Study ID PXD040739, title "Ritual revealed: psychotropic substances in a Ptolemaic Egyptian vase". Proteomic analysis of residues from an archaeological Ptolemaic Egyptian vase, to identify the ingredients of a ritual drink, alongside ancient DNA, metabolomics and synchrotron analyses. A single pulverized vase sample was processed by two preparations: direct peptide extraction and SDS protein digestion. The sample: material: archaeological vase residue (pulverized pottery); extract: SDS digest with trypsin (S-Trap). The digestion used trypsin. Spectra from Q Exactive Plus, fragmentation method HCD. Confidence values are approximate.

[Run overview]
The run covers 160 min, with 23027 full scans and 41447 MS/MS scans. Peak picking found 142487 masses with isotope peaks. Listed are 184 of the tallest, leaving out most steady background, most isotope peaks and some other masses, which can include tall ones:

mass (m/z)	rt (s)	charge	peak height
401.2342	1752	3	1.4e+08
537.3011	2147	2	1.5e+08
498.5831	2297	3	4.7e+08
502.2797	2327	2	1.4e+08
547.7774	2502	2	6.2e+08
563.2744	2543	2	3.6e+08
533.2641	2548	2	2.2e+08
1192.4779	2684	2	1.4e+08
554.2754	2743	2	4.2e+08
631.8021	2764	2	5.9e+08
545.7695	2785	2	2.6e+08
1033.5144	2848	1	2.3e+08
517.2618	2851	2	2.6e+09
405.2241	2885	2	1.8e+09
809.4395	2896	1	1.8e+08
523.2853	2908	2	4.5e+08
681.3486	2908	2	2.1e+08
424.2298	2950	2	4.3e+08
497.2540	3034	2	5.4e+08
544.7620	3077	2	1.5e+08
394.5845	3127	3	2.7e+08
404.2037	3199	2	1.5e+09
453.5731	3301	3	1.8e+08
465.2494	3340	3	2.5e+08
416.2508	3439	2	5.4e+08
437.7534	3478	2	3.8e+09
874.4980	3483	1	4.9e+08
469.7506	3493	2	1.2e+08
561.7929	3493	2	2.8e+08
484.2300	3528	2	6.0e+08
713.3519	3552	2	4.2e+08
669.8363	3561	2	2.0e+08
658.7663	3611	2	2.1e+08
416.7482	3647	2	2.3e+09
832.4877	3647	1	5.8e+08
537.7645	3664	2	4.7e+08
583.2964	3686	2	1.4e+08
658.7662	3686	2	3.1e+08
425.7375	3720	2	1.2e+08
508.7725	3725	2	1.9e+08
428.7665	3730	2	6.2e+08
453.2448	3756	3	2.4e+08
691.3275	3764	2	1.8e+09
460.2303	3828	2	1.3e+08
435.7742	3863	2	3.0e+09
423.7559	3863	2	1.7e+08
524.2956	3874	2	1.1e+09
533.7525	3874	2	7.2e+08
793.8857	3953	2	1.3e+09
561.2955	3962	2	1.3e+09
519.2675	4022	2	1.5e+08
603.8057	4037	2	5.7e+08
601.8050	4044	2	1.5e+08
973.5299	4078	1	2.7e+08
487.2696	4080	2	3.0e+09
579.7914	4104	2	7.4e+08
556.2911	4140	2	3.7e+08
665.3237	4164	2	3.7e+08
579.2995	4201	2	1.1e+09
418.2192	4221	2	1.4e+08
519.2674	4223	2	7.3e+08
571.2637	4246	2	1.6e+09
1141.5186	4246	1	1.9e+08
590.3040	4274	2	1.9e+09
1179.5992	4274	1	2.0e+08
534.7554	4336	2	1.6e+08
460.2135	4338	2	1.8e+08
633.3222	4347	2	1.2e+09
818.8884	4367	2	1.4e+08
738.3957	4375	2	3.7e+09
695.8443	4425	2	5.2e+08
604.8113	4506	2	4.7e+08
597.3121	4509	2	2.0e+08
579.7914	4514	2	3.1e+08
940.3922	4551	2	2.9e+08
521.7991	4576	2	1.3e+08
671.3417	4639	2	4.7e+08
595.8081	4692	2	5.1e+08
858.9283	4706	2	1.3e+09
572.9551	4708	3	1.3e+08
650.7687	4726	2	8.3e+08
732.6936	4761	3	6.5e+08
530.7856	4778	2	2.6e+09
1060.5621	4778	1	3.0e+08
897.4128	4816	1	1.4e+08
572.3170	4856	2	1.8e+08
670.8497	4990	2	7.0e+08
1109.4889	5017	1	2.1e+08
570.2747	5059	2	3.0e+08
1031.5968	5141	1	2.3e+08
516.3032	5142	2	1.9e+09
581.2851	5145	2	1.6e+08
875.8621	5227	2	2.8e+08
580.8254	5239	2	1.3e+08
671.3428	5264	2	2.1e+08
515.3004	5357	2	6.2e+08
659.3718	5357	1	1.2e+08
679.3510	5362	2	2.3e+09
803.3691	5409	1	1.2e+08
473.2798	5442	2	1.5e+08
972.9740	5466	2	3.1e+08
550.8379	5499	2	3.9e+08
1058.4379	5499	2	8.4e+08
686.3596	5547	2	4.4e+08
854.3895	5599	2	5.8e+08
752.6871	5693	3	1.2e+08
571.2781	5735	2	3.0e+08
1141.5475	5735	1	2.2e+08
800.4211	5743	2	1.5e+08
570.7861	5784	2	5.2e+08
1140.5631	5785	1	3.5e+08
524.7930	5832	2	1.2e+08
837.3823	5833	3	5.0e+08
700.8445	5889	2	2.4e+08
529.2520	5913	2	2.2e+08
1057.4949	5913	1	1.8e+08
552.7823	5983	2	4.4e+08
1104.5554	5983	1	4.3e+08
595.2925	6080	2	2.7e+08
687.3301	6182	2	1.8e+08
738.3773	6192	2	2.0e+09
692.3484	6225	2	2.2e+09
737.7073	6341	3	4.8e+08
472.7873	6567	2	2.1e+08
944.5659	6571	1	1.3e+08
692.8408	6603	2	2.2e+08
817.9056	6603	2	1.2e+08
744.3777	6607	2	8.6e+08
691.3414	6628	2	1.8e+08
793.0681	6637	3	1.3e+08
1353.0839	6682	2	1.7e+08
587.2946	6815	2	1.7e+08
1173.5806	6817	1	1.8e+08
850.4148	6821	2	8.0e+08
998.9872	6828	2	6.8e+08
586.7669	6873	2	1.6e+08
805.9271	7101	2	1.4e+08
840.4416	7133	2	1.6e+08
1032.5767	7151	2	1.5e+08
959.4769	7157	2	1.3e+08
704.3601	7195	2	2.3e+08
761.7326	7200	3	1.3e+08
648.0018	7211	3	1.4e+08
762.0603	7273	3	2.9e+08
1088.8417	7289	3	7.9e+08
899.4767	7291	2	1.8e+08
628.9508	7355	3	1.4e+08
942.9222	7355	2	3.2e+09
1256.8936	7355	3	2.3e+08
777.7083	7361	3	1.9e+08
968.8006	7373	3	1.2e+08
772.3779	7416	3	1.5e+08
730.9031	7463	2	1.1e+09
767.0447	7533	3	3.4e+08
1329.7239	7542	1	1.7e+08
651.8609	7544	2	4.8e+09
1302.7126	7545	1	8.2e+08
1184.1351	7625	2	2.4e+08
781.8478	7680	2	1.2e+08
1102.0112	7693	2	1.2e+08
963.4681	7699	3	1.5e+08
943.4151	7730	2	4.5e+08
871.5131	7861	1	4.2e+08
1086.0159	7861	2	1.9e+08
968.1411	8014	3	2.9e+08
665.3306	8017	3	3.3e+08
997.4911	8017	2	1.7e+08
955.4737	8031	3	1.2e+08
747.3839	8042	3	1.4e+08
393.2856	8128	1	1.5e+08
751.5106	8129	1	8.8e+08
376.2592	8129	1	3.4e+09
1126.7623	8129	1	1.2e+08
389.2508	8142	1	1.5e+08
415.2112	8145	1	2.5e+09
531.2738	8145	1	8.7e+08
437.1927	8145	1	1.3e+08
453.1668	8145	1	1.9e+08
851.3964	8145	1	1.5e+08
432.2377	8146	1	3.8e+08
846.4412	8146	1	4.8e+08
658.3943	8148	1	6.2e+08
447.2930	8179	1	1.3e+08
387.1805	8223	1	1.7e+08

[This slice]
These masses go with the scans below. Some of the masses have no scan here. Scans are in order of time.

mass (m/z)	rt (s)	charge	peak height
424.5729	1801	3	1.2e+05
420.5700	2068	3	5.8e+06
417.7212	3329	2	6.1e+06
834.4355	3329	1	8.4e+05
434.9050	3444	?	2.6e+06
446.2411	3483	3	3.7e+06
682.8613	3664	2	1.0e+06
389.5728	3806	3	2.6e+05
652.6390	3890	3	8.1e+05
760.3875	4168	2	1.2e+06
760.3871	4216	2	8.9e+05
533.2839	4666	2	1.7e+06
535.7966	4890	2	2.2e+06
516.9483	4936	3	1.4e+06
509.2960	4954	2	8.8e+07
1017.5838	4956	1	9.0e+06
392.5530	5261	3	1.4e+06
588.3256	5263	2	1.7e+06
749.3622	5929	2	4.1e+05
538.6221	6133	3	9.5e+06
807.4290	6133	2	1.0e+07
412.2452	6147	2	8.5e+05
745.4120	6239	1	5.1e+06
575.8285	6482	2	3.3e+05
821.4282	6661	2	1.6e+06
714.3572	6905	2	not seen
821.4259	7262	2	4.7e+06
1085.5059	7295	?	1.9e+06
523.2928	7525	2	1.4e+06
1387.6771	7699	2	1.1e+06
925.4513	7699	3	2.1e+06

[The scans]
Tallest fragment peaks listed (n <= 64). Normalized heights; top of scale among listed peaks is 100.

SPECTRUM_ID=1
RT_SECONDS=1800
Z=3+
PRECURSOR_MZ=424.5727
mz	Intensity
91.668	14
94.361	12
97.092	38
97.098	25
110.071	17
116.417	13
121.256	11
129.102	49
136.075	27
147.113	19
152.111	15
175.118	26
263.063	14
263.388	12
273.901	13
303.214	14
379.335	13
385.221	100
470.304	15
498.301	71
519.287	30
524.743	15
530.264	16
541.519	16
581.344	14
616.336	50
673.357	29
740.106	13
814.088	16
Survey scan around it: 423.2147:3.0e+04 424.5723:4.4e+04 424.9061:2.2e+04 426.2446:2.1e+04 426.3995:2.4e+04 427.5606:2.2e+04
Ion assignments:
mz,ion
147.113,y1 +K
303.214,y2 +R
152.111,y2++
519.287,y4 +TD
616.336,y5 +P
673.357,y6 +G
385.221,b3 +RVE
498.301,b4 +I
129.102,y1-H2O
581.344,b5-H2O
Rank 1: RVEITGPTDRK
Probability correct: 95%

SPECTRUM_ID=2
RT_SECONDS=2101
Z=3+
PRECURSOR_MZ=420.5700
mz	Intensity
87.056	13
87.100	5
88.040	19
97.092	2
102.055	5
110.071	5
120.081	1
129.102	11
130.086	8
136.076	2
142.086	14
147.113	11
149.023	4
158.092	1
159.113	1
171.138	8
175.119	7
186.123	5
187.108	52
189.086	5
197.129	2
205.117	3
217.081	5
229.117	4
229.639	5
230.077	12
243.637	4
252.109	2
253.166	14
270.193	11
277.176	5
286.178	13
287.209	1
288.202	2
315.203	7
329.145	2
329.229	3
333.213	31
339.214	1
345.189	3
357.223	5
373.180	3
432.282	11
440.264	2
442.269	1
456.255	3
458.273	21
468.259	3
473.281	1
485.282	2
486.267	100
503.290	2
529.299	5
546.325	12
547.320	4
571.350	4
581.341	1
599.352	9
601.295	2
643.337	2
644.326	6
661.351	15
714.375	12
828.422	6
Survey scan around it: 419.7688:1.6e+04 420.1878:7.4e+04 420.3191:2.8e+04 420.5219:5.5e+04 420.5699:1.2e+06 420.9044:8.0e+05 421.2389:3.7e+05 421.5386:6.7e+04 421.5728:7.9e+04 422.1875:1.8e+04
Ion assignments:
mz,ion
147.113,y1 +K
333.213,y2 +K[Carboxymethyl]
432.282,y3 +V
546.325,y4 +N
661.351,y5 +D
270.193,b2 +LR
357.223,b3 +S
486.267,b4 +E
243.637,b4++
599.352,b5 +I
714.375,b6 +D
828.422,b7 +N
129.102,y1-H2O
130.086,y1-NH3
315.203,y2-H2O
529.299,y4-NH3
643.337,y5-H2O
644.326,y5-NH3
253.166,b2-NH3
339.214,b3-H2O
468.259,b4-H2O
581.341,b5-H2O
329.229,a3
458.273,a4
189.086,int(SE-CO)
217.081,int(SE)
229.117,int(ID)
230.077,int(DN)
286.178,int(VK[Carboxymethyl])
329.145,int(DNV)
373.180,int(RSE)
87.056,N immonium
88.040,D immonium
102.055,E immonium
Rank 1: LRSEIDNVK[Carboxymethyl]K
Probability correct: 75%

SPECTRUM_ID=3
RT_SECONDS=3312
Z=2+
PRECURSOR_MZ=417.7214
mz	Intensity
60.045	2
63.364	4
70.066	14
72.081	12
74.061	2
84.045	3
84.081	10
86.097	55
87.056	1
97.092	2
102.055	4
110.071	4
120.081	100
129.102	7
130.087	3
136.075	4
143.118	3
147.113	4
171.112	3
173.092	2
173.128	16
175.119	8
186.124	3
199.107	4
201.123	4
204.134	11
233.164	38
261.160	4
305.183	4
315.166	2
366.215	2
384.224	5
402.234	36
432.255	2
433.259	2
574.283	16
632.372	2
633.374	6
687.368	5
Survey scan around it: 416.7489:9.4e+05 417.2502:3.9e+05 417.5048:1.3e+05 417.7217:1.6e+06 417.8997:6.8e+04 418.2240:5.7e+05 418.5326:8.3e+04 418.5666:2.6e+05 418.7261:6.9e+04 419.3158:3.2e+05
Ion assignments:
mz,ion
147.113,y1 +K
204.134,y2 +G
305.183,y3 +T
402.234,y4 +P
574.283,y6 +GD
687.368,y7 +L
261.160,b2 +FL
129.102,y1-H2O
130.087,y1-NH3
186.124,y2-H2O
384.224,y4-H2O
233.164,a2
143.118,int(LG-CO)
171.112,int(LG)
199.107,int(PT)
70.066,P immonium
74.061,T immonium
84.081,K-NH3 immonium
86.097,L/I immonium
120.081,F immonium
Rank 1: FLGDPTGK
Probability correct: 99%

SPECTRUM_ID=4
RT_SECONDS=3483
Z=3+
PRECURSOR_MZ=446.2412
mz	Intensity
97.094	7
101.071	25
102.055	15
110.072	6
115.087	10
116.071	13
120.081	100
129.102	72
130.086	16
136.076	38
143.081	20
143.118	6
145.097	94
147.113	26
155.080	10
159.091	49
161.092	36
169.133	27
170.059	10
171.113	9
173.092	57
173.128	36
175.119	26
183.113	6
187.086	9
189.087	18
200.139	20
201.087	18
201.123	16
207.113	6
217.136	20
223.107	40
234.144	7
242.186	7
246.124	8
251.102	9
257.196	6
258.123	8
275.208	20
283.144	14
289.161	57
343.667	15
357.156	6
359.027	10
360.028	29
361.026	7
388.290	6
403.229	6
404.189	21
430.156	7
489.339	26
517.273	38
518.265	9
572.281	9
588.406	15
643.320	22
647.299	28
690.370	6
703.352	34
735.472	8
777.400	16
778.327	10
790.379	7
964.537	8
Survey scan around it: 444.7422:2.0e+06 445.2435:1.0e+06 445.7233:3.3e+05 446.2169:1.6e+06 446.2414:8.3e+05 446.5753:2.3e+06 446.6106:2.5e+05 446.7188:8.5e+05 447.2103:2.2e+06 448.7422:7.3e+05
Ion assignments:
mz,ion
147.113,y1 +K
275.208,y2 +K
388.290,y3 +L
489.339,y4 +T
588.406,y5 +V
735.472,y6 +F
964.537,y8 +ND
173.092,b2 +TA
129.102,y1-H2O
130.086,y1-NH3
257.196,y2-H2O
155.080,b2-H2O
145.097,a2
430.156,int(AEND)
102.055,E immonium
120.081,F immonium
Rank 1: TAAENDFVTLKK
Probability correct: 99%

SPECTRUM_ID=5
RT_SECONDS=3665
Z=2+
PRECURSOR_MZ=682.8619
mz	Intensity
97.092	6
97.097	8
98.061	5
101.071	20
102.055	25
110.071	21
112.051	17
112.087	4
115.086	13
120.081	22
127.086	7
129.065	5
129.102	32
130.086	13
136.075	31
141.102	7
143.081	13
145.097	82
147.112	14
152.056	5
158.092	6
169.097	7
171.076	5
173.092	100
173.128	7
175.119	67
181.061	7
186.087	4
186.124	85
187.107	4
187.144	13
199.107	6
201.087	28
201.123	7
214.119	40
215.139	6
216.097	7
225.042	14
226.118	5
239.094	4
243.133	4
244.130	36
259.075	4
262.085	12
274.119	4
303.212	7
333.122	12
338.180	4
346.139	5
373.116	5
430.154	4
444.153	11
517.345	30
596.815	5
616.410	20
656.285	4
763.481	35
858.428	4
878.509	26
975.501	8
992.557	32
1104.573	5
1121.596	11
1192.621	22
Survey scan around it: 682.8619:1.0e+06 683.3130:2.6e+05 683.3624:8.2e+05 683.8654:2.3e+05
Relative to scan 4, the neutral mass is about 28.01 Da heavier. Recurring here: that scan's b2 and y1. Shifted by that mass: that scan's y4 to 517.345, y5 to 616.410, y6 to 763.481, y8 to 992.557.
Ion assignments:
mz,ion
147.112,y1 +K
517.345,y4 +TLK[Formyl]
616.410,y5 +V
763.481,y6 +F
878.509,y7 +D
992.557,y8 +N
1121.596,y9 +E
1192.621,y10 +A
596.815,y10++
173.092,b2 +TA
244.130,b3 +A
129.102,y1-H2O
130.086,y1-NH3
975.501,y8-NH3
1104.573,y9-NH3
226.118,b3-H2O
145.097,a2
115.086,int(AA-CO)
143.081,int(AA)
173.128,int(VT-CO)
187.144,int(TL-CO)
201.087,int(AE)
201.123,int(VT)
215.139,int(TL)
102.055,E immonium
120.081,F immonium
Rank 1: TAAENDFVTLK[Formyl]K
Probability correct: 75%
Other contenders: TAAENDFVT[Formyl]LKK (15%)
These differ only in where the modification sits.

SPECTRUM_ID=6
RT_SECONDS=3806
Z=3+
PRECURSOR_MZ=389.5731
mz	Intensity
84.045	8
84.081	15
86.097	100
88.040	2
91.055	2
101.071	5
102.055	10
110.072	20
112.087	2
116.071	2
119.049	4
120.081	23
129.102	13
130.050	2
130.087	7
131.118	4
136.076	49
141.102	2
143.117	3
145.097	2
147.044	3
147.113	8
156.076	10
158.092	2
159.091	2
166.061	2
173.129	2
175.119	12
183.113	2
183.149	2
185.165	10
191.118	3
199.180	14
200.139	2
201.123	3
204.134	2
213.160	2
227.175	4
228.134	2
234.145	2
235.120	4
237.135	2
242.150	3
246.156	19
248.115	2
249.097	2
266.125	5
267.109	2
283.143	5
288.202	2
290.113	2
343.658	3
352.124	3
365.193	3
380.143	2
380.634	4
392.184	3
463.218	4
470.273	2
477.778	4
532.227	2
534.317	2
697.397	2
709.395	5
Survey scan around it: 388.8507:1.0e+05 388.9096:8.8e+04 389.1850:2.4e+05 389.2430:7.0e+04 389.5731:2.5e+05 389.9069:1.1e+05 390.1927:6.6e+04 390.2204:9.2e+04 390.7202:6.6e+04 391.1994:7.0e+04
Ion assignments: no ion series assigned
Rank 1: unassigned

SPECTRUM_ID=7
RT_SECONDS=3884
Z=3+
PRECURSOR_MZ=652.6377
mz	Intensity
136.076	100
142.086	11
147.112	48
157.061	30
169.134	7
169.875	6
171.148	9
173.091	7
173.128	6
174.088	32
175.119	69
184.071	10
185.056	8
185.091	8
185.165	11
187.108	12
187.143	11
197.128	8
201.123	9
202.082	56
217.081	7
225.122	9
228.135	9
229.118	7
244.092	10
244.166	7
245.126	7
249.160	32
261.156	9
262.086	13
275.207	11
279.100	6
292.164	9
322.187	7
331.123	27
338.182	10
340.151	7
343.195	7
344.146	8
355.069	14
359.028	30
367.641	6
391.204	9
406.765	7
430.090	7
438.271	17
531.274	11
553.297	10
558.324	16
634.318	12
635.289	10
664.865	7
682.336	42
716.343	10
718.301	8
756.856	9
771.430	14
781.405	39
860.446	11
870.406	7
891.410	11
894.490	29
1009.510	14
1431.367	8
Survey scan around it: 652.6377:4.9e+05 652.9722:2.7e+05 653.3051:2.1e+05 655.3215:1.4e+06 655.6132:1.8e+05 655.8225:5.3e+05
Ion assignments:
mz,ion
147.112,y1 +K
275.207,y2 +K
438.271,y3 +Y
553.297,y4 +D
682.336,y5 +E
781.405,y6 +V
391.204,y6++
894.490,y7 +L
1009.510,y8 +D
756.856,y12++
202.082,b2 +NS
331.123,b3 +E
184.071,b2-H2O
185.056,b2-NH3
174.088,a2
201.123,int(DL-CO)
217.081,int(SE)
228.135,int(LN)
229.118,int(DL)
244.092,int(QD)
262.086,int(NM[Oxidation])
292.164,int(YK)
344.146,int(VED)
136.076,Y immonium
Rank 1: NSELNNM[Oxidation]QDLVEDYKK
Probability correct: 99%

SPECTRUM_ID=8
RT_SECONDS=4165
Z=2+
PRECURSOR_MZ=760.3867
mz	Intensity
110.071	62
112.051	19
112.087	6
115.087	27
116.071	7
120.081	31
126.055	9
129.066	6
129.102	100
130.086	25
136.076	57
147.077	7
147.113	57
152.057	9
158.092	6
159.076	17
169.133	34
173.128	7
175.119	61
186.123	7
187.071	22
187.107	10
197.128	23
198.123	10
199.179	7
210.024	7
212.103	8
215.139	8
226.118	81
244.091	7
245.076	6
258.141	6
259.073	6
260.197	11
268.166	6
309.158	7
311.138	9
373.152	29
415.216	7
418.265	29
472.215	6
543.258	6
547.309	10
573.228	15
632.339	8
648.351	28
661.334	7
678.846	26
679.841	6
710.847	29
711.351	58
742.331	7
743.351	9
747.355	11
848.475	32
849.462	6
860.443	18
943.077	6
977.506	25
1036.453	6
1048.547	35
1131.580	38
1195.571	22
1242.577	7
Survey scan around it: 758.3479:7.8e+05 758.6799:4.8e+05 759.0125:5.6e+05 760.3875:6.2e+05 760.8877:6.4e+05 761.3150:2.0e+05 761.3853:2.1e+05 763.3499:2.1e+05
Ion assignments:
mz,ion
147.113,y1 +K
260.197,y2 +L
418.265,y4 +GT
547.309,y5 +E
648.351,y6 +T
848.475,y8 +SI
977.506,y9 +E
1048.547,y10 +A
1195.571,y11 +M[Oxidation]
710.847,y13++ +PQ
197.128,b2 +VP
472.215,b4 +QM[Oxidation]
543.258,b5 +A
129.102,y1-H2O
130.086,y1-NH3
1131.580,y11-CH4SO
1242.577,b12-H2O
169.133,a2
373.152,int(PQM[Oxidation])
573.228,int(PQM[Oxidation]AE)
Rank 1: VPQM[Oxidation]AESITEGTLK
Probability correct: 99%

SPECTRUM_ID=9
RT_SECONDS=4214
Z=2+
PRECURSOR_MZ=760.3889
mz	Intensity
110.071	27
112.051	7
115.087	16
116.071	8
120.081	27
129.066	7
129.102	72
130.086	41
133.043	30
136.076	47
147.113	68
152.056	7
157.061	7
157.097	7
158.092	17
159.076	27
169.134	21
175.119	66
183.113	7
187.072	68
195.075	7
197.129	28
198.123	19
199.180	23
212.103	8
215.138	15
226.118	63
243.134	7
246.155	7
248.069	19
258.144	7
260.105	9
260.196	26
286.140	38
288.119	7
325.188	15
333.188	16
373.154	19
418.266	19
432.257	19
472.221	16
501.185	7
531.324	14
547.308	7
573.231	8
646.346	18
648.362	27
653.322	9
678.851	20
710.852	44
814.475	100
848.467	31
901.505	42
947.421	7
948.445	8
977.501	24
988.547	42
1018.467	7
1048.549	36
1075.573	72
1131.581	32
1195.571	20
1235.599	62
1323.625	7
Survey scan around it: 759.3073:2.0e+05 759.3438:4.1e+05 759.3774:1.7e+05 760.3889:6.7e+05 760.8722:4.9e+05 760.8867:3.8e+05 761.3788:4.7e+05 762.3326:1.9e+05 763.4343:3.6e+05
Same precursor as scan 8. Recurring here: scan 8's y4, y5, y6, y8, y9, y10, y11 and y13++.
Ion assignments:
mz,ion
147.113,y1 +K
260.196,y2 +L
418.266,y4 +GT
547.308,y5 +E
648.362,y6 +T
848.467,y8 +SI
977.501,y9 +E
1048.549,y10 +A
1195.571,y11 +M[Oxidation]
1323.625,y12 +Q
710.852,y13++ +P
197.129,b2 +VP
325.188,b3 +Q
472.221,b4 +M[Oxidation]
129.102,y1-H2O
130.086,y1-NH3
1131.581,y11-CH4SO
653.322,y12-H2O++
678.851,y13-CH4SO++
169.134,a2
288.119,int(AES)
373.154,int(PQM[Oxidation])
573.231,int(PQM[Oxidation]AE)
Rank 1: VPQM[Oxidation]AESITEGTLK
Probability correct: 99%
Looks chimeric with: DAVC[Carbamidomethyl]SSSPSVVVSAR [z=2] - y1 175.119, b2 187.072, y2 246.155, b3 286.140, y3 333.188, y4 432.257, y5 531.324, y8 814.475, y9 901.505, y10 988.547, y11 1075.573, y12 1235.599

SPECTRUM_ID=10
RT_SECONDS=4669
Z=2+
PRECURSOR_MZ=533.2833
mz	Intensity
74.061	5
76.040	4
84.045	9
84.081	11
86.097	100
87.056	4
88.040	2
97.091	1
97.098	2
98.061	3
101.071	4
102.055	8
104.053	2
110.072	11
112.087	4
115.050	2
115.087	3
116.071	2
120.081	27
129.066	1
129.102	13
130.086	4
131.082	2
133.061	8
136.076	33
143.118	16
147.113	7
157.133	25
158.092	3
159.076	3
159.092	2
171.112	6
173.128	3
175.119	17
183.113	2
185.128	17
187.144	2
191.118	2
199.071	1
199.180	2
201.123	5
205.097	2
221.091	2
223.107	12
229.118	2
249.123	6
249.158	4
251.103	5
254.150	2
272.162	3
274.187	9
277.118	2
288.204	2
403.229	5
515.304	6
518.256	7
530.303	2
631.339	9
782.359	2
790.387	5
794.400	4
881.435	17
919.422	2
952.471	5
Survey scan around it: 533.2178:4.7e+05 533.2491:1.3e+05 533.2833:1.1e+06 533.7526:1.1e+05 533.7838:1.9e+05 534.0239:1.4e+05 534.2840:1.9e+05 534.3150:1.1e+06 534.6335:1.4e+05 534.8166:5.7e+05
Ion assignments:
mz,ion
175.119,y1 +R
274.187,y2 +V
518.256,y4 +EN[Deamidated]
631.339,y5 +L
794.400,y6 +Y
881.435,y7 +S
952.471,y8 +A
185.128,b2 +LA
272.162,b3 +S
158.092,y1-NH3
254.150,b3-H2O
157.133,a2
131.082,int(AS-CO)
159.076,int(AS)
223.107,int(SY-CO)
251.103,int(SY)
84.045,E-H2O immonium
86.097,L/I immonium
102.055,E immonium
112.087,R-NH3 immonium
136.076,Y immonium
Rank 1: LASYLEN[Deamidated]VR
Probability correct: 95%

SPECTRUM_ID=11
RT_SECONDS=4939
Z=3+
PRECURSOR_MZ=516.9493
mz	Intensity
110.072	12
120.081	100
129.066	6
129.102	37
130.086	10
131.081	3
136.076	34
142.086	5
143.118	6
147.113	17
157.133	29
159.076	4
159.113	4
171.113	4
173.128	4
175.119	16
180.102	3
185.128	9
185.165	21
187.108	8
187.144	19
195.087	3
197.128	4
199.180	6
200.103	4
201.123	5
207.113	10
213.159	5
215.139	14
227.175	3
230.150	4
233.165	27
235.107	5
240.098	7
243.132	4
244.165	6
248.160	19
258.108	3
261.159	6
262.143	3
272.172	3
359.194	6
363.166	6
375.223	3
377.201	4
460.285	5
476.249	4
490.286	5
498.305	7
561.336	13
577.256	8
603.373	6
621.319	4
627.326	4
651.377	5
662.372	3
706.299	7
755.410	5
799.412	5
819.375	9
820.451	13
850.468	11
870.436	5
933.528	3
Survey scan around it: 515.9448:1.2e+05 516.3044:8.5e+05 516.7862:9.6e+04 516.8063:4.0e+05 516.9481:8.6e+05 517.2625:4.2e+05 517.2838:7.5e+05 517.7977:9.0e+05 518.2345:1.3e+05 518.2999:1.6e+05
Ion assignments:
mz,ion
147.113,y1 +K
248.160,y2 +T
377.201,y3 +E
490.286,y4 +L
603.373,y5 +L
261.159,b2 +FL
129.102,y1-H2O
130.086,y1-NH3
230.150,y2-H2O
359.194,y3-H2O
180.102,y3-H2O++
233.165,a2
120.081,F immonium
Rank 1: FLEQQNK[Carboxymethyl]LLETK
Probability correct: 70%

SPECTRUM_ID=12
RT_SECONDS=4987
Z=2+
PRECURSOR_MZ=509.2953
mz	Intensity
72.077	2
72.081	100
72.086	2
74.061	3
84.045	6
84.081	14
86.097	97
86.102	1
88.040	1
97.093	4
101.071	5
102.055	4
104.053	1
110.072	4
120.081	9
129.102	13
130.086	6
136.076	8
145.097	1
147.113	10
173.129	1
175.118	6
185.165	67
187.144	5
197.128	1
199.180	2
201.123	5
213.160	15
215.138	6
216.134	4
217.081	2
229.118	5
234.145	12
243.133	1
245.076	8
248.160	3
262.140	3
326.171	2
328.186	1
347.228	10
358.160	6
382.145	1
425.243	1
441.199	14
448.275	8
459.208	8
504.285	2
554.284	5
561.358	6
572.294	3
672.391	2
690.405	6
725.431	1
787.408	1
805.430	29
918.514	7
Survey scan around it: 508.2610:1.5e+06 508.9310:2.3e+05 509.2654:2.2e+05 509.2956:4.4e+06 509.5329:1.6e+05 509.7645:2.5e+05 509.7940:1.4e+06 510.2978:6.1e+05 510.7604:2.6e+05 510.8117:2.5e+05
Ion assignments:
mz,ion
147.113,y1 +K
234.145,y2 +S
347.228,y3 +L
448.275,y4 +T
561.358,y5 +L
690.405,y6 +E
805.430,y7 +D
918.514,y8 +L
213.160,b2 +VL
328.186,b3 +D
129.102,y1-H2O
130.086,y1-NH3
216.134,y2-H2O
672.391,y6-H2O
185.165,a2
173.129,int(LS-CO)
187.144,int(LT-CO)
197.128,int(LT-H2O)
201.123,int(LS)
215.138,int(LT)
217.081,int(DE-CO)
229.118,int(LD)
243.133,int(EL)
245.076,int(DE)
358.160,int(LDE)
459.208,int(DELT)
72.081,V immonium
74.061,T immonium
84.045,E-H2O immonium
84.081,K-NH3 immonium
86.097,L/I immonium
88.040,D immonium
102.055,E immonium
Rank 1: VLDELTLSK
Probability correct: 99%

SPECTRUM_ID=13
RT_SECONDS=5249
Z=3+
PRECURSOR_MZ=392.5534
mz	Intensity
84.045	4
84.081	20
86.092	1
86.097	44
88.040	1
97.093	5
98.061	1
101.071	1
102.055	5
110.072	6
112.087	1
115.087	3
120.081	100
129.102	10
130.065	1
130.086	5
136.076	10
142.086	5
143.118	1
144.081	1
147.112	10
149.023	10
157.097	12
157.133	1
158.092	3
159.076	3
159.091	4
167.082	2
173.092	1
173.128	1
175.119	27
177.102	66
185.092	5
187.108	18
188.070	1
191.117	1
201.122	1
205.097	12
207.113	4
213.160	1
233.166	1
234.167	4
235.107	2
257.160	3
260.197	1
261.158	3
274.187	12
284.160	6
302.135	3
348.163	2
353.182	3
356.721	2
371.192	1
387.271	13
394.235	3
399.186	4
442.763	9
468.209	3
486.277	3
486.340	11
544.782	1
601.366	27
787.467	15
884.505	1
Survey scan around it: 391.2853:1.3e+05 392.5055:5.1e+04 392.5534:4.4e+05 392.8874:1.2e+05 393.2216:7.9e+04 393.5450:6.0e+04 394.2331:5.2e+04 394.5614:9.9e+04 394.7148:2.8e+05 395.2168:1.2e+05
Ion assignments:
mz,ion
175.119,y1 +R
274.187,y2 +V
387.271,y3 +L
486.340,y4 +V
601.366,y5 +D
787.467,y6 +K[Carboxymethyl]
394.235,y6++
442.763,y7++ +P
486.277,y8++ +S
205.097,b2 +GF
158.092,y1-NH3
257.160,y2-NH3
177.102,a2
157.097,int(SP-CO)
167.082,int(SP-H2O)
185.092,int(SP)
207.113,int(FS-CO)
213.160,int(VL)
235.107,int(FS)
284.160,int(PK[Carboxymethyl])
302.135,int(K[Carboxymethyl]D)
353.182,int(SPK[Carboxymethyl]-H2O)
371.192,int(SPK[Carboxymethyl])
399.186,int(PK[Carboxymethyl]D)
86.097,L/I immonium
88.040,D immonium
112.087,R-NH3 immonium
120.081,F immonium
Rank 1: GFSPK[Carboxymethyl]DVLVR
Probability correct: 75%

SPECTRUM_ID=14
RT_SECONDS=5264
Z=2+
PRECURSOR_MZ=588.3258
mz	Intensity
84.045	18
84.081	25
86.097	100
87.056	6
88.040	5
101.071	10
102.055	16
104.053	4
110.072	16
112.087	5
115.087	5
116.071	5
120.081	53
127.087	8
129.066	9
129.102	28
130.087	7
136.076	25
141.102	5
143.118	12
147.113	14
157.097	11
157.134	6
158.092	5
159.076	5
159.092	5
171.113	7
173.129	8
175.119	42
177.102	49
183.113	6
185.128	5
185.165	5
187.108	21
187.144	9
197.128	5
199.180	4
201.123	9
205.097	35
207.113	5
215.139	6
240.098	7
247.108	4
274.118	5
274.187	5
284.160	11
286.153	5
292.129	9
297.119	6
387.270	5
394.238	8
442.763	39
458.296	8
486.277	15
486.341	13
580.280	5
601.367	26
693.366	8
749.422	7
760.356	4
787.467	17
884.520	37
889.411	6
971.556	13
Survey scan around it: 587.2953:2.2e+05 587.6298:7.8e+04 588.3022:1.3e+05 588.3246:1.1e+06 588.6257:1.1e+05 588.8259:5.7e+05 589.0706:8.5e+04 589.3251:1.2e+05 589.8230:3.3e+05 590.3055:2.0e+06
Ion assignments:
mz,ion
175.119,y1 +R
274.187,y2 +V
387.270,y3 +L
486.341,y4 +V
601.367,y5 +D
787.467,y6 +K[Carboxymethyl]
394.238,y6++
884.520,y7 +P
442.763,y7++
971.556,y8 +S
486.277,y8++
205.097,b2 +GF
292.129,b3 +S
158.092,y1-NH3
274.118,b3-H2O
177.102,a2
284.160,int(PK[Carboxymethyl])
86.097,L/I immonium
88.040,D immonium
112.087,R-NH3 immonium
120.081,F immonium
Rank 1: GFSPK[Carboxymethyl]DVLVR
Probability correct: 75%

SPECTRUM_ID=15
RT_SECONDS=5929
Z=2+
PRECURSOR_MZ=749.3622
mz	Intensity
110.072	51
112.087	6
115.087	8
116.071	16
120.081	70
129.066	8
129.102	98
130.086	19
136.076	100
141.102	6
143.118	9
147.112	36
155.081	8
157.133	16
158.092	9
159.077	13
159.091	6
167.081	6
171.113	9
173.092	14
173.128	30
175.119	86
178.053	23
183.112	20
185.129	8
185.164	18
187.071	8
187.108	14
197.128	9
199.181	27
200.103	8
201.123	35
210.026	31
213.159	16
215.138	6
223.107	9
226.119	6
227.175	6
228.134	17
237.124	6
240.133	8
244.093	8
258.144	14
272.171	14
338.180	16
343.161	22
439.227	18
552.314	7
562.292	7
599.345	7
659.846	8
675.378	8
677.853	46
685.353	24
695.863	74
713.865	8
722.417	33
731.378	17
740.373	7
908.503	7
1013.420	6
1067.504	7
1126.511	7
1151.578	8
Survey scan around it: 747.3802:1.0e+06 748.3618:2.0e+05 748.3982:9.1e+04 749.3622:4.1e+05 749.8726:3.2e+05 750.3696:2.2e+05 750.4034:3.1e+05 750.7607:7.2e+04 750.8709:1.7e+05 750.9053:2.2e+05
Ion assignments:
mz,ion
175.119,y1 +R
338.180,y2 +Y
439.227,y3 +T
552.314,y4 +I
722.417,y6 +GL
908.503,y7 +W
1151.578,y9 +EN
129.066,b2 +AG
200.103,b3 +A
158.092,y1-NH3
112.087,R-NH3 immonium
136.076,Y immonium
159.091,W immonium
Rank 1: AGAM[Oxidation]ENWGLITYR
Probability correct: 99%

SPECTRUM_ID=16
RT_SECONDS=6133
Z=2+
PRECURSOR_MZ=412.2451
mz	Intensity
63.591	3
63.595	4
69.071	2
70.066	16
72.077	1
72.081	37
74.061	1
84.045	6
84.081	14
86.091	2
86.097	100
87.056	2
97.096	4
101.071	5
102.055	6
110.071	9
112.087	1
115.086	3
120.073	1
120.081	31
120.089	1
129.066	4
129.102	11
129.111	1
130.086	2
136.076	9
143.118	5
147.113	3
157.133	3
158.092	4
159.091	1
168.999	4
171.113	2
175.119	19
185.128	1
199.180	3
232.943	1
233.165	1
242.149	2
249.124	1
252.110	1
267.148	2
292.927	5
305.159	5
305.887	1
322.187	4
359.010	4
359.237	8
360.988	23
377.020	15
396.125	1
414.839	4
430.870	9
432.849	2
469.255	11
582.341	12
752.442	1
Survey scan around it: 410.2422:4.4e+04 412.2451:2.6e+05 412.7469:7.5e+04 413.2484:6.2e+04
Ion assignments:
mz,ion
175.119,y1 +R
322.187,y2 +F
469.255,y3 +F
582.341,y4 +L
752.442,y6 +GI
129.066,b2 +AG
242.149,b3 +I
158.092,y1-NH3
305.159,y2-NH3
101.071,a2
143.118,int(GI-CO)
171.113,int(GI)
86.097,L/I immonium
112.087,R-NH3 immonium
120.081,F immonium
Rank 1: AGILFFR
Probability correct: 85%

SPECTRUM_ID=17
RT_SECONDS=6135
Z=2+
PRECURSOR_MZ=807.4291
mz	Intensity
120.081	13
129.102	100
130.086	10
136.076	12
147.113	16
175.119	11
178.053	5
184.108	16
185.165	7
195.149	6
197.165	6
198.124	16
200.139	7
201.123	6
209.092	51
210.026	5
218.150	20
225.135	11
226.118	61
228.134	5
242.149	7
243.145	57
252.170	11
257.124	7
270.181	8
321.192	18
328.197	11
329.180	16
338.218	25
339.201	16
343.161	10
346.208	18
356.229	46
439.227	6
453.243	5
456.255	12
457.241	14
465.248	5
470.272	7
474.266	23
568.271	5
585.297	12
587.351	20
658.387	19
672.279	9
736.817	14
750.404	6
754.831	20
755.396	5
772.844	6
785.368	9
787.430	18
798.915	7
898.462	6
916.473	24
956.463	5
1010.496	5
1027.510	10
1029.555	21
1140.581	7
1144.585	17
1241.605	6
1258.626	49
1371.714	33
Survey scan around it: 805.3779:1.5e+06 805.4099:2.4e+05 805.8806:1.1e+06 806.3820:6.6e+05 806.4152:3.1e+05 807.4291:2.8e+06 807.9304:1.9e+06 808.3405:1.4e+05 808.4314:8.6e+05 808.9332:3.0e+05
Ion assignments:
mz,ion
147.113,y1 +K
218.150,y2 +A
346.208,y3 +Q
474.266,y4 +Q
587.351,y5 +L
658.387,y6 +A
787.430,y7 +E
916.473,y8 +E
1029.555,y9 +L
1144.585,y10 +D
1258.626,y11 +N
1371.714,y12 +L
750.404,y13++ +K
243.145,b2 +NK
356.229,b3 +L
470.272,b4 +N
585.297,b5 +D
956.463,b8 +LEE
1027.510,b9 +A
1140.581,b10 +L
129.102,y1-H2O
130.086,y1-NH3
200.139,y2-H2O
201.123,y2-NH3
328.197,y3-H2O
329.180,y3-NH3
456.255,y4-H2O
457.241,y4-NH3
898.462,y8-H2O
1241.605,y11-NH3
225.135,b2-H2O
226.118,b2-NH3
338.218,b3-H2O
339.201,b3-NH3
453.243,b4-NH3
568.271,b5-NH3
798.915,prec-NH3++
228.134,int(LN)
242.149,int(LQ)
257.124,int(QQ)
343.161,int(LND)
Rank 1: NKLNDLEEALQQAK
Probability correct: 99%

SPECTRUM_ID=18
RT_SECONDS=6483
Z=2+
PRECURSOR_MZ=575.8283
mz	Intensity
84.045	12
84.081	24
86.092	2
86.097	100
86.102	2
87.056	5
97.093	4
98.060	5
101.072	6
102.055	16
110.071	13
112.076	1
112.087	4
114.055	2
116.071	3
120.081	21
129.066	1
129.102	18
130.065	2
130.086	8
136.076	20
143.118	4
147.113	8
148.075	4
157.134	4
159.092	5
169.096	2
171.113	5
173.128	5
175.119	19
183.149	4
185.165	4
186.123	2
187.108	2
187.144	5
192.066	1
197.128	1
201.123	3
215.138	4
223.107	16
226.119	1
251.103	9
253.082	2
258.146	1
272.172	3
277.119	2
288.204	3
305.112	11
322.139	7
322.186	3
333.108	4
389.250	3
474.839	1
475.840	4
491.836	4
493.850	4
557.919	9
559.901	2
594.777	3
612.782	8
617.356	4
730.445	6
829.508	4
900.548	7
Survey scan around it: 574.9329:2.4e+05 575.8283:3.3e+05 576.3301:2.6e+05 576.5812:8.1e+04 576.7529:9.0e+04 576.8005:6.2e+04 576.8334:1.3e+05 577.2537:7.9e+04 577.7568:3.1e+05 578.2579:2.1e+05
Ion assignments:
mz,ion
175.119,y1 +R
288.204,y2 +L
389.250,y3 +T
617.356,y5 +ID
730.445,y6 +L
829.508,y7 +V
900.548,y8 +A
251.103,b2 +SY
322.139,b3 +A
223.107,a2
143.118,int(AV-CO)
171.113,int(AV)
187.144,int(TL-CO)
197.128,int(TL-H2O)
215.138,int(TL)
86.097,L/I immonium
112.087,R-NH3 immonium
136.076,Y immonium
Rank 1: SYAVLIDTLR
Probability correct: 99%

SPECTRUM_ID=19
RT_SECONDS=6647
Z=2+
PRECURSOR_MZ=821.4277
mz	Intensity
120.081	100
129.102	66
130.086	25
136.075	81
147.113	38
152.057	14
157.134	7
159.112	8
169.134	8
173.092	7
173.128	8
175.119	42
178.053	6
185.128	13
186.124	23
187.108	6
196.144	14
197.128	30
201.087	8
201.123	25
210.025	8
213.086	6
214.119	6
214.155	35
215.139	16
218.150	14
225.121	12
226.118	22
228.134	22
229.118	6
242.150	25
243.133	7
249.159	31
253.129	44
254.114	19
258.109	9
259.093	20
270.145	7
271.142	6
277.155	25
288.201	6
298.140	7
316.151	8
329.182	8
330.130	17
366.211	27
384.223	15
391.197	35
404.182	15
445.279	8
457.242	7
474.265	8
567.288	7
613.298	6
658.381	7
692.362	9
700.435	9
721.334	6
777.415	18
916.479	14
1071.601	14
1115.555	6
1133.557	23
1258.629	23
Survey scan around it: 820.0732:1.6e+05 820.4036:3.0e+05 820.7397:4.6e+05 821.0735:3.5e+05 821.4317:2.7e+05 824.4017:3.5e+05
Against scan 17, the neutral mass is about 28.00 Da heavier. The peaks in common include that scan's y1, y2, y4, y6, y8 and y11. Moved by the same mass: that scan's b2 to 271.142, b3 to 384.223, b5 to 613.298.
Ion assignments:
mz,ion
147.113,y1 +K
218.150,y2 +A
474.265,y4 +QQ
658.381,y6 +AL
916.479,y8 +EE
1258.629,y11 +NDL
271.142,b2 +[Formyl]-NK
384.223,b3 +L
613.298,b5 +ND
129.102,y1-H2O
130.086,y1-NH3
201.123,y2-NH3
329.182,y3-NH3
457.242,y4-NH3
253.129,b2-H2O
254.114,b2-NH3
366.211,b3-H2O
330.130,int(EEA)
Rank 1: [Formyl]-NKLNDLEEALQQAK
Probability correct: 85%

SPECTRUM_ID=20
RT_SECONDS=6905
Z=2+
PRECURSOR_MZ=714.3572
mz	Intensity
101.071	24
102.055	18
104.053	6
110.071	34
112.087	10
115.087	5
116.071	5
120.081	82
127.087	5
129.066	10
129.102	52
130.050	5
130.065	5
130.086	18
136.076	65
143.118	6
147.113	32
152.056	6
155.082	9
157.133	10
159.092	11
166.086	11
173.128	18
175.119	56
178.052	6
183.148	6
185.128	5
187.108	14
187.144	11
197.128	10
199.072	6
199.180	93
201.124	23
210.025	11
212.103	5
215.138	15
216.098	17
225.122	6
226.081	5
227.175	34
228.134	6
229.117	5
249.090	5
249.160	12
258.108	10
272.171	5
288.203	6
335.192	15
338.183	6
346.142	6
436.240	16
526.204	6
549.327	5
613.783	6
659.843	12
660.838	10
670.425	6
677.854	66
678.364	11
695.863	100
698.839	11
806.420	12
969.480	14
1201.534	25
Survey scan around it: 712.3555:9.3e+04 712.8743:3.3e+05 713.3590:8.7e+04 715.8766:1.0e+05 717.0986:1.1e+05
Ion assignments:
mz,ion
147.113,y1 +K
335.192,y3 +ST
436.240,y4 +T
549.327,y5 +L
678.364,y6 +E
806.420,y7 +Q
969.480,y8 +Y
1201.534,y10 +CE
227.175,b2 +LL
129.102,y1-H2O
130.086,y1-NH3
199.180,a2
346.142,int(LCE)
101.071,Q immonium
102.055,E immonium
136.076,Y immonium
Rank 1: LLCEYQELTSTK
Probability correct: 99%

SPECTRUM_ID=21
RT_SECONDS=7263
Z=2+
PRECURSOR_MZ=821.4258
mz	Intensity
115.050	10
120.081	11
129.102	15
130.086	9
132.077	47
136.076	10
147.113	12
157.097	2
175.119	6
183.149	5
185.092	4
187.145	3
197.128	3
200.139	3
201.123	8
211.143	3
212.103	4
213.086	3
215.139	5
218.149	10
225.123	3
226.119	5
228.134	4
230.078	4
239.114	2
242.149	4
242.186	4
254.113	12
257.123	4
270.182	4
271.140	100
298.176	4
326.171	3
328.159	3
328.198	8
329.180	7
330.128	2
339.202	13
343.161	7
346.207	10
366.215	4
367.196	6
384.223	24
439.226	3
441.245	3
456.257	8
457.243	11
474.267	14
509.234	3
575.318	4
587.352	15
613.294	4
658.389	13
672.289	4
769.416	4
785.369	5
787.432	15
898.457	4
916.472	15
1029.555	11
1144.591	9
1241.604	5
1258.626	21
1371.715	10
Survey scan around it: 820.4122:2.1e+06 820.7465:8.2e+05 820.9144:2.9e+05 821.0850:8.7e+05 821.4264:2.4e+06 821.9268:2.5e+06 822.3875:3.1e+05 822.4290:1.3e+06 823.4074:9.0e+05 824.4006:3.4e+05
Same precursor as scan 19, but 10 min later. A modification may sit on another residue here, which would move the fragments between the two sites. Shared peaks include scan 19's b3, b5, y1, y2, y4, y6, y8 and y11.
Ion assignments:
mz,ion
147.113,y1 +K
218.149,y2 +A
346.207,y3 +Q
474.267,y4 +Q
587.352,y5 +L
658.389,y6 +A
787.432,y7 +E
916.472,y8 +E
1029.555,y9 +L
1144.591,y10 +D
1258.626,y11 +N
1371.715,y12 +L
271.140,b2 +NK[Formyl]
384.223,b3 +L
613.294,b5 +ND
129.102,y1-H2O
130.086,y1-NH3
200.139,y2-H2O
201.123,y2-NH3
328.198,y3-H2O
329.180,y3-NH3
456.257,y4-H2O
457.243,y4-NH3
769.416,y7-H2O
898.457,y8-H2O
1241.604,y11-NH3
254.113,b2-NH3
366.215,b3-H2O
367.196,b3-NH3
228.134,int(LN)
230.078,int(ND)
242.149,int(LQ)
242.186,int(K[Formyl]L-CO)
257.123,int(QQ)
270.182,int(K[Formyl]L)
328.159,int(QQA)
330.128,int(EEA)
343.161,int(LND)
441.245,int(ALQQ)
Rank 1: NK[Formyl]LNDLEEALQQAK
Probability correct: 70%
Other contenders: [Formyl]-NKLNDLEEALQQAK (20%)
These differ only in where the modification sits.

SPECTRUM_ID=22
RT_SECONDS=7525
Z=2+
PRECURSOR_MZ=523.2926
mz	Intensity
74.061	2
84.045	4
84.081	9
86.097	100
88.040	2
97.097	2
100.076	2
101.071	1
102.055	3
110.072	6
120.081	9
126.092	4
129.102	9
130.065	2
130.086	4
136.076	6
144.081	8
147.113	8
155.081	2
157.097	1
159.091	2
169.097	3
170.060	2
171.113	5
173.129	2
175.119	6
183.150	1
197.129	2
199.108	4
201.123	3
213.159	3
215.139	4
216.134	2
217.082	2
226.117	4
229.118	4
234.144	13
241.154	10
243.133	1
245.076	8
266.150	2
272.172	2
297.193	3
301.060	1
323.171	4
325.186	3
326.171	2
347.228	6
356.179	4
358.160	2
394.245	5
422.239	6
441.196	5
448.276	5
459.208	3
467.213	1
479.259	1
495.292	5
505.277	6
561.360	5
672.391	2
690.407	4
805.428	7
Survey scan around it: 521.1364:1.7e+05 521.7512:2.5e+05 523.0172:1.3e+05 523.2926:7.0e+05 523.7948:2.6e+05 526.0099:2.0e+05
Against scan 12, this peptide measures about 27.99 Da heavier. Shared peaks include scan 12's y1, y2, y3, y4, y5, y6 and y7. Shifted by that mass: scan 12's b2 to 241.154, b3 to 356.179.
Ion assignments:
mz,ion
147.113,y1 +K
234.144,y2 +S
347.228,y3 +L
448.276,y4 +T
561.360,y5 +L
690.407,y6 +E
805.428,y7 +D
241.154,b2 +[Formyl]-VL
356.179,b3 +D
129.102,y1-H2O
130.086,y1-NH3
216.134,y2-H2O
672.391,y6-H2O
467.213,b4-H2O
100.076,a1
213.159,a2
173.129,int(LS-CO)
197.129,int(LT-H2O)
201.123,int(LS)
215.139,int(LT)
217.082,int(DE-CO)
229.118,int(LD)
243.133,int(EL)
245.076,int(DE)
358.160,int(LDE)
459.208,int(DELT)
74.061,T immonium
84.045,E-H2O immonium
84.081,K-NH3 immonium
86.097,L/I immonium
88.040,D immonium
102.055,E immonium
Rank 1: [Formyl]-VLDELTLSK
Probability correct: 85%

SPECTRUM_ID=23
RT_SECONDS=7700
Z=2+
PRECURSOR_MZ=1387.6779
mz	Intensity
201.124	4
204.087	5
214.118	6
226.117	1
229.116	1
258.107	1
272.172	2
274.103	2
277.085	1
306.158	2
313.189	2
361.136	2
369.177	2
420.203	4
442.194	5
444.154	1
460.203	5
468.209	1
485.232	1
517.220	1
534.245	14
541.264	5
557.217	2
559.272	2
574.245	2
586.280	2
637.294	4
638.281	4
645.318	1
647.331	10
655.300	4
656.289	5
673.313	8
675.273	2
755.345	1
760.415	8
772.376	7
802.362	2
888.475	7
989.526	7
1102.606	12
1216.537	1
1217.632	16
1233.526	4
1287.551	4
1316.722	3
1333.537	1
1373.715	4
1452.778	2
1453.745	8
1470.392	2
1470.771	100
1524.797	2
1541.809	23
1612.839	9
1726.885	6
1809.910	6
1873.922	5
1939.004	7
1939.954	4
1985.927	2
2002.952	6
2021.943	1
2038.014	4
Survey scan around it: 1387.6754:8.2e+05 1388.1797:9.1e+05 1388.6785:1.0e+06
Ion assignments:
mz,ion
306.158,y2 +MR
420.203,y3 +N
534.245,y4 +N
647.331,y5 +L
760.415,y6 +L
888.475,y7 +Q
989.526,y8 +T
1102.606,y9 +L
1217.632,y10 +D
1373.715,y12 +GV
1470.771,y13 +P
1541.809,y14 +A
1612.839,y15 +A
1726.885,y16 +N
1873.922,y17 +M[Oxidation]
2002.952,y18 +E
460.203,b5
559.272,b6 +V
673.313,b7 +N
772.376,b8 +V
1233.526,b12
517.220,y4-NH3
1452.778,y13-H2O
1453.745,y13-NH3
1524.797,y14-NH3
1985.927,y18-NH3
442.194,b5-H2O
541.264,b6-H2O
655.300,b7-H2O
656.289,b7-NH3
755.345,b8-NH3
1287.551,b13-NH3
645.318,a7
201.124,int(VE-CO)
214.118,int(VN)
226.117,int(APG)
229.116,int(VE)
274.103,int(TGD)
277.085,int(EM[Oxidation])
313.189,int(VNV)
361.136,int(STGD)
369.177,int(PGVD)
Rank 1: VSTGDVNVEM[Oxidation]NAAPGVDLTQLLNNMR
Probability correct: 99%

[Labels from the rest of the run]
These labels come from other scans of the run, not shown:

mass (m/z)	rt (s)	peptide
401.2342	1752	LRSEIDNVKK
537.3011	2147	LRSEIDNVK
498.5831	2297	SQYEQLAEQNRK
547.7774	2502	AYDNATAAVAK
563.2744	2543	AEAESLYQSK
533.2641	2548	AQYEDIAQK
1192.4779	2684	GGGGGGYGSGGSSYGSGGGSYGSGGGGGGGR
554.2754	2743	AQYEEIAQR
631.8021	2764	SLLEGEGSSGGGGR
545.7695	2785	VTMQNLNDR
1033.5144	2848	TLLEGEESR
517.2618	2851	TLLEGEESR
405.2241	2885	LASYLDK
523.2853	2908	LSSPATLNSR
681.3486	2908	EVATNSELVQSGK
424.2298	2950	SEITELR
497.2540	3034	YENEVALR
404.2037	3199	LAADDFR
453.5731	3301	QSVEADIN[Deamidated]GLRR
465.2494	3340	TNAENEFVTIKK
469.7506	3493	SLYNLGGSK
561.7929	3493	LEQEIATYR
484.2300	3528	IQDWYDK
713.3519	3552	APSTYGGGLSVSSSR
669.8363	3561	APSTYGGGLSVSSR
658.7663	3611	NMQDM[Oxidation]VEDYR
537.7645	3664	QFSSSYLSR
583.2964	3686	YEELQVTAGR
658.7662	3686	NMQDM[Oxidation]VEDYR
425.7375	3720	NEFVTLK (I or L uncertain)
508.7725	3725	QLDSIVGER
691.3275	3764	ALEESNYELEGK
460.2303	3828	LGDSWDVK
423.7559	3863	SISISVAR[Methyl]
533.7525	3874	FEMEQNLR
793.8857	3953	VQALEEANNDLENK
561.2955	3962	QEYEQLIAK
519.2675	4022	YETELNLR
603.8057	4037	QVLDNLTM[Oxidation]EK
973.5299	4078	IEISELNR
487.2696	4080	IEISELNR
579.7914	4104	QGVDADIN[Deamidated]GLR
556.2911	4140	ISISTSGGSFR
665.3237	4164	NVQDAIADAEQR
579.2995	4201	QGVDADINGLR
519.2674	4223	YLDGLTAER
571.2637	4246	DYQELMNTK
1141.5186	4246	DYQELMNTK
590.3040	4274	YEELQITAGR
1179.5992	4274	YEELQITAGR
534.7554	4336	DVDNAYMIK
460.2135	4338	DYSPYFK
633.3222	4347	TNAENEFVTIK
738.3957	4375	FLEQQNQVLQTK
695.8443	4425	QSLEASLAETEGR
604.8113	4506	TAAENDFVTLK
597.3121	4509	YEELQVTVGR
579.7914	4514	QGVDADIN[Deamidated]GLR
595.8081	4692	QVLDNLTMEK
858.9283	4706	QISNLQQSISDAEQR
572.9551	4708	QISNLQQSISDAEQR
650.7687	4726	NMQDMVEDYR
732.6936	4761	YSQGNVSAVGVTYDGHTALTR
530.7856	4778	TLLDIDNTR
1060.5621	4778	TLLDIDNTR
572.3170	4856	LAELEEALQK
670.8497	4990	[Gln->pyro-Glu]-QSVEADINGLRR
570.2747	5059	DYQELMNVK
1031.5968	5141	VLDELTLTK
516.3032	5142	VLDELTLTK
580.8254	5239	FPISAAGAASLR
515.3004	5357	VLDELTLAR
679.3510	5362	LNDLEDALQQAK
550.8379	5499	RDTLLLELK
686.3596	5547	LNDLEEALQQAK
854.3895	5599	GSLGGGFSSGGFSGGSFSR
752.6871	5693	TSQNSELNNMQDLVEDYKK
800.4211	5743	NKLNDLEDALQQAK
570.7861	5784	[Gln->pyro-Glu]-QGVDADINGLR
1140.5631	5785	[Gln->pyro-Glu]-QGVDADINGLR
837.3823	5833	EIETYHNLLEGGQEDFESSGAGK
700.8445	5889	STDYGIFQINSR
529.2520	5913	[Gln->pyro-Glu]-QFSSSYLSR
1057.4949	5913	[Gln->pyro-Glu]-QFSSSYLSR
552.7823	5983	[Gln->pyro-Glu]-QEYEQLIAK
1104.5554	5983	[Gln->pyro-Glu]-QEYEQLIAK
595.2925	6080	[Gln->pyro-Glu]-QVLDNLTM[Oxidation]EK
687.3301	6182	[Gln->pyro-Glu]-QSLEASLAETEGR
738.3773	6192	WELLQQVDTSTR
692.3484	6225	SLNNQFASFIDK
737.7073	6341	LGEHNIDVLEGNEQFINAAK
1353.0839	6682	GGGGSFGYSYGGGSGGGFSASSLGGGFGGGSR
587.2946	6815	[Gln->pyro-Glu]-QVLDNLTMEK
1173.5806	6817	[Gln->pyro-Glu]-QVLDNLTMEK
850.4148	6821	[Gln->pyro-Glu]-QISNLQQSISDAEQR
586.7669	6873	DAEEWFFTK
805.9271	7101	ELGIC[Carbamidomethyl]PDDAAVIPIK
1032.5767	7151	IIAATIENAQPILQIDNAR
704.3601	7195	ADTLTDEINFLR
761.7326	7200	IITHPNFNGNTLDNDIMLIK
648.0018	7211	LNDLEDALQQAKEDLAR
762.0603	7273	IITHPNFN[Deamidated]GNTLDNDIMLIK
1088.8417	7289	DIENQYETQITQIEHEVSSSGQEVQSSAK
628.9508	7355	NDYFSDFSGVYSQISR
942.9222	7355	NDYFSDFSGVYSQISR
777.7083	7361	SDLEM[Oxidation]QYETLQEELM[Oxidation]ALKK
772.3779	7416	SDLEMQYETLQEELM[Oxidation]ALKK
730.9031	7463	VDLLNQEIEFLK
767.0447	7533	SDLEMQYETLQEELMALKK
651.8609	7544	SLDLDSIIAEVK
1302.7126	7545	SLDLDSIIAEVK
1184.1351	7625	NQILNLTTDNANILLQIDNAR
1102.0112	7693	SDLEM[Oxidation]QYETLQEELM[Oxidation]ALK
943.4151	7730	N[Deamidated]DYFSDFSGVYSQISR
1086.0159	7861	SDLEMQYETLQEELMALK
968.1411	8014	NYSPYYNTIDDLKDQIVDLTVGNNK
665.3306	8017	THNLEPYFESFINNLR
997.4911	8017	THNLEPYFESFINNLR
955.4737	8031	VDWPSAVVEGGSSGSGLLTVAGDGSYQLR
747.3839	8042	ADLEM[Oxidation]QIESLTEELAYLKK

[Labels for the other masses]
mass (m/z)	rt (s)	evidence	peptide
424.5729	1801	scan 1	RVEITGPTDRK
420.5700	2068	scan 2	LRSEIDNVK[Carboxymethyl]K (uncertain)
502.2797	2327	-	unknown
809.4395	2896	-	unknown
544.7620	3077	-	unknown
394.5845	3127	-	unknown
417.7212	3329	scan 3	FLGDPTGK
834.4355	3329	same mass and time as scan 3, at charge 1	FLGDPTGK
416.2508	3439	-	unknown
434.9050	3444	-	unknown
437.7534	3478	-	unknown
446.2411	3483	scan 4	TAAENDFVTLKK
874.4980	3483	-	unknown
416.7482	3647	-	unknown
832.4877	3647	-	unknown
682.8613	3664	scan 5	TAAENDFVTLK[Formyl]K (site uncertain)
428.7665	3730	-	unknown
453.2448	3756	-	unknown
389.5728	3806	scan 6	unknown
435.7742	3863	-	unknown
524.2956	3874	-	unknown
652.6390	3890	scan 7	NSELNNM[Oxidation]QDLVEDYKK
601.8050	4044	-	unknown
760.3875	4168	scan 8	VPQM[Oxidation]AESITEGTLK
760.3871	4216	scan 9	VPQM[Oxidation]AESITEGTLK
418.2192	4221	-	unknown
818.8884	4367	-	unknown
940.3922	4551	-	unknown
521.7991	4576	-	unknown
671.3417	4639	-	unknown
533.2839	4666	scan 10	LASYLEN[Deamidated]VR
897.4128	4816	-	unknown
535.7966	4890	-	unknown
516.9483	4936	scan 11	FLEQQNK[Carboxymethyl]LLETK (uncertain)
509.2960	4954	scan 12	VLDELTLSK
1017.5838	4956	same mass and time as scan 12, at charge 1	VLDELTLSK
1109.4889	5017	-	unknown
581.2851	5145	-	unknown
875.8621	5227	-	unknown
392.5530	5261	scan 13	GFSPK[Carboxymethyl]DVLVR (uncertain)
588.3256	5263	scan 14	GFSPK[Carboxymethyl]DVLVR (uncertain)
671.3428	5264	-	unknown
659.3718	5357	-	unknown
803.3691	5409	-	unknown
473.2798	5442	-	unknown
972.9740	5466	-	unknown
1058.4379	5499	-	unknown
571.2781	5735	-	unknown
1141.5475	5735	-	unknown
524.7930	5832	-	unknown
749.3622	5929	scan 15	AGAM[Oxidation]ENWGLITYR
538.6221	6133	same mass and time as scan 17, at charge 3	NKLNDLEEALQQAK
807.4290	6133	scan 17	NKLNDLEEALQQAK
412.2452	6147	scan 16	AGILFFR
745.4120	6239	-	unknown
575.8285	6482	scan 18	SYAVLIDTLR
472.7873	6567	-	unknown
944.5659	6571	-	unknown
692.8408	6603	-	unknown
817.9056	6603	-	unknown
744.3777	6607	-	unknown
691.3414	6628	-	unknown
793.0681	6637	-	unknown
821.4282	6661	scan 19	[Formyl]-NKLNDLEEALQQAK
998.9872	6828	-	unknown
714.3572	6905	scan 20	LLCEYQELTSTK
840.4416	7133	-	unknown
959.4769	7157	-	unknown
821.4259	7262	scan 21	NK[Formyl]LNDLEEALQQAK (site uncertain)
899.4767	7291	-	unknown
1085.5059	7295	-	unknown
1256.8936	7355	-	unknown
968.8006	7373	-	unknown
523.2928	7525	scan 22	[Formyl]-VLDELTLSK
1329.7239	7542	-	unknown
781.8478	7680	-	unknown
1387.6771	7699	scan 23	VSTGDVNVEM[Oxidation]NAAPGVDLTQLLNNMR
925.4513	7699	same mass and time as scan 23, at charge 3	VSTGDVNVEM[Oxidation]NAAPGVDLTQLLNNMR
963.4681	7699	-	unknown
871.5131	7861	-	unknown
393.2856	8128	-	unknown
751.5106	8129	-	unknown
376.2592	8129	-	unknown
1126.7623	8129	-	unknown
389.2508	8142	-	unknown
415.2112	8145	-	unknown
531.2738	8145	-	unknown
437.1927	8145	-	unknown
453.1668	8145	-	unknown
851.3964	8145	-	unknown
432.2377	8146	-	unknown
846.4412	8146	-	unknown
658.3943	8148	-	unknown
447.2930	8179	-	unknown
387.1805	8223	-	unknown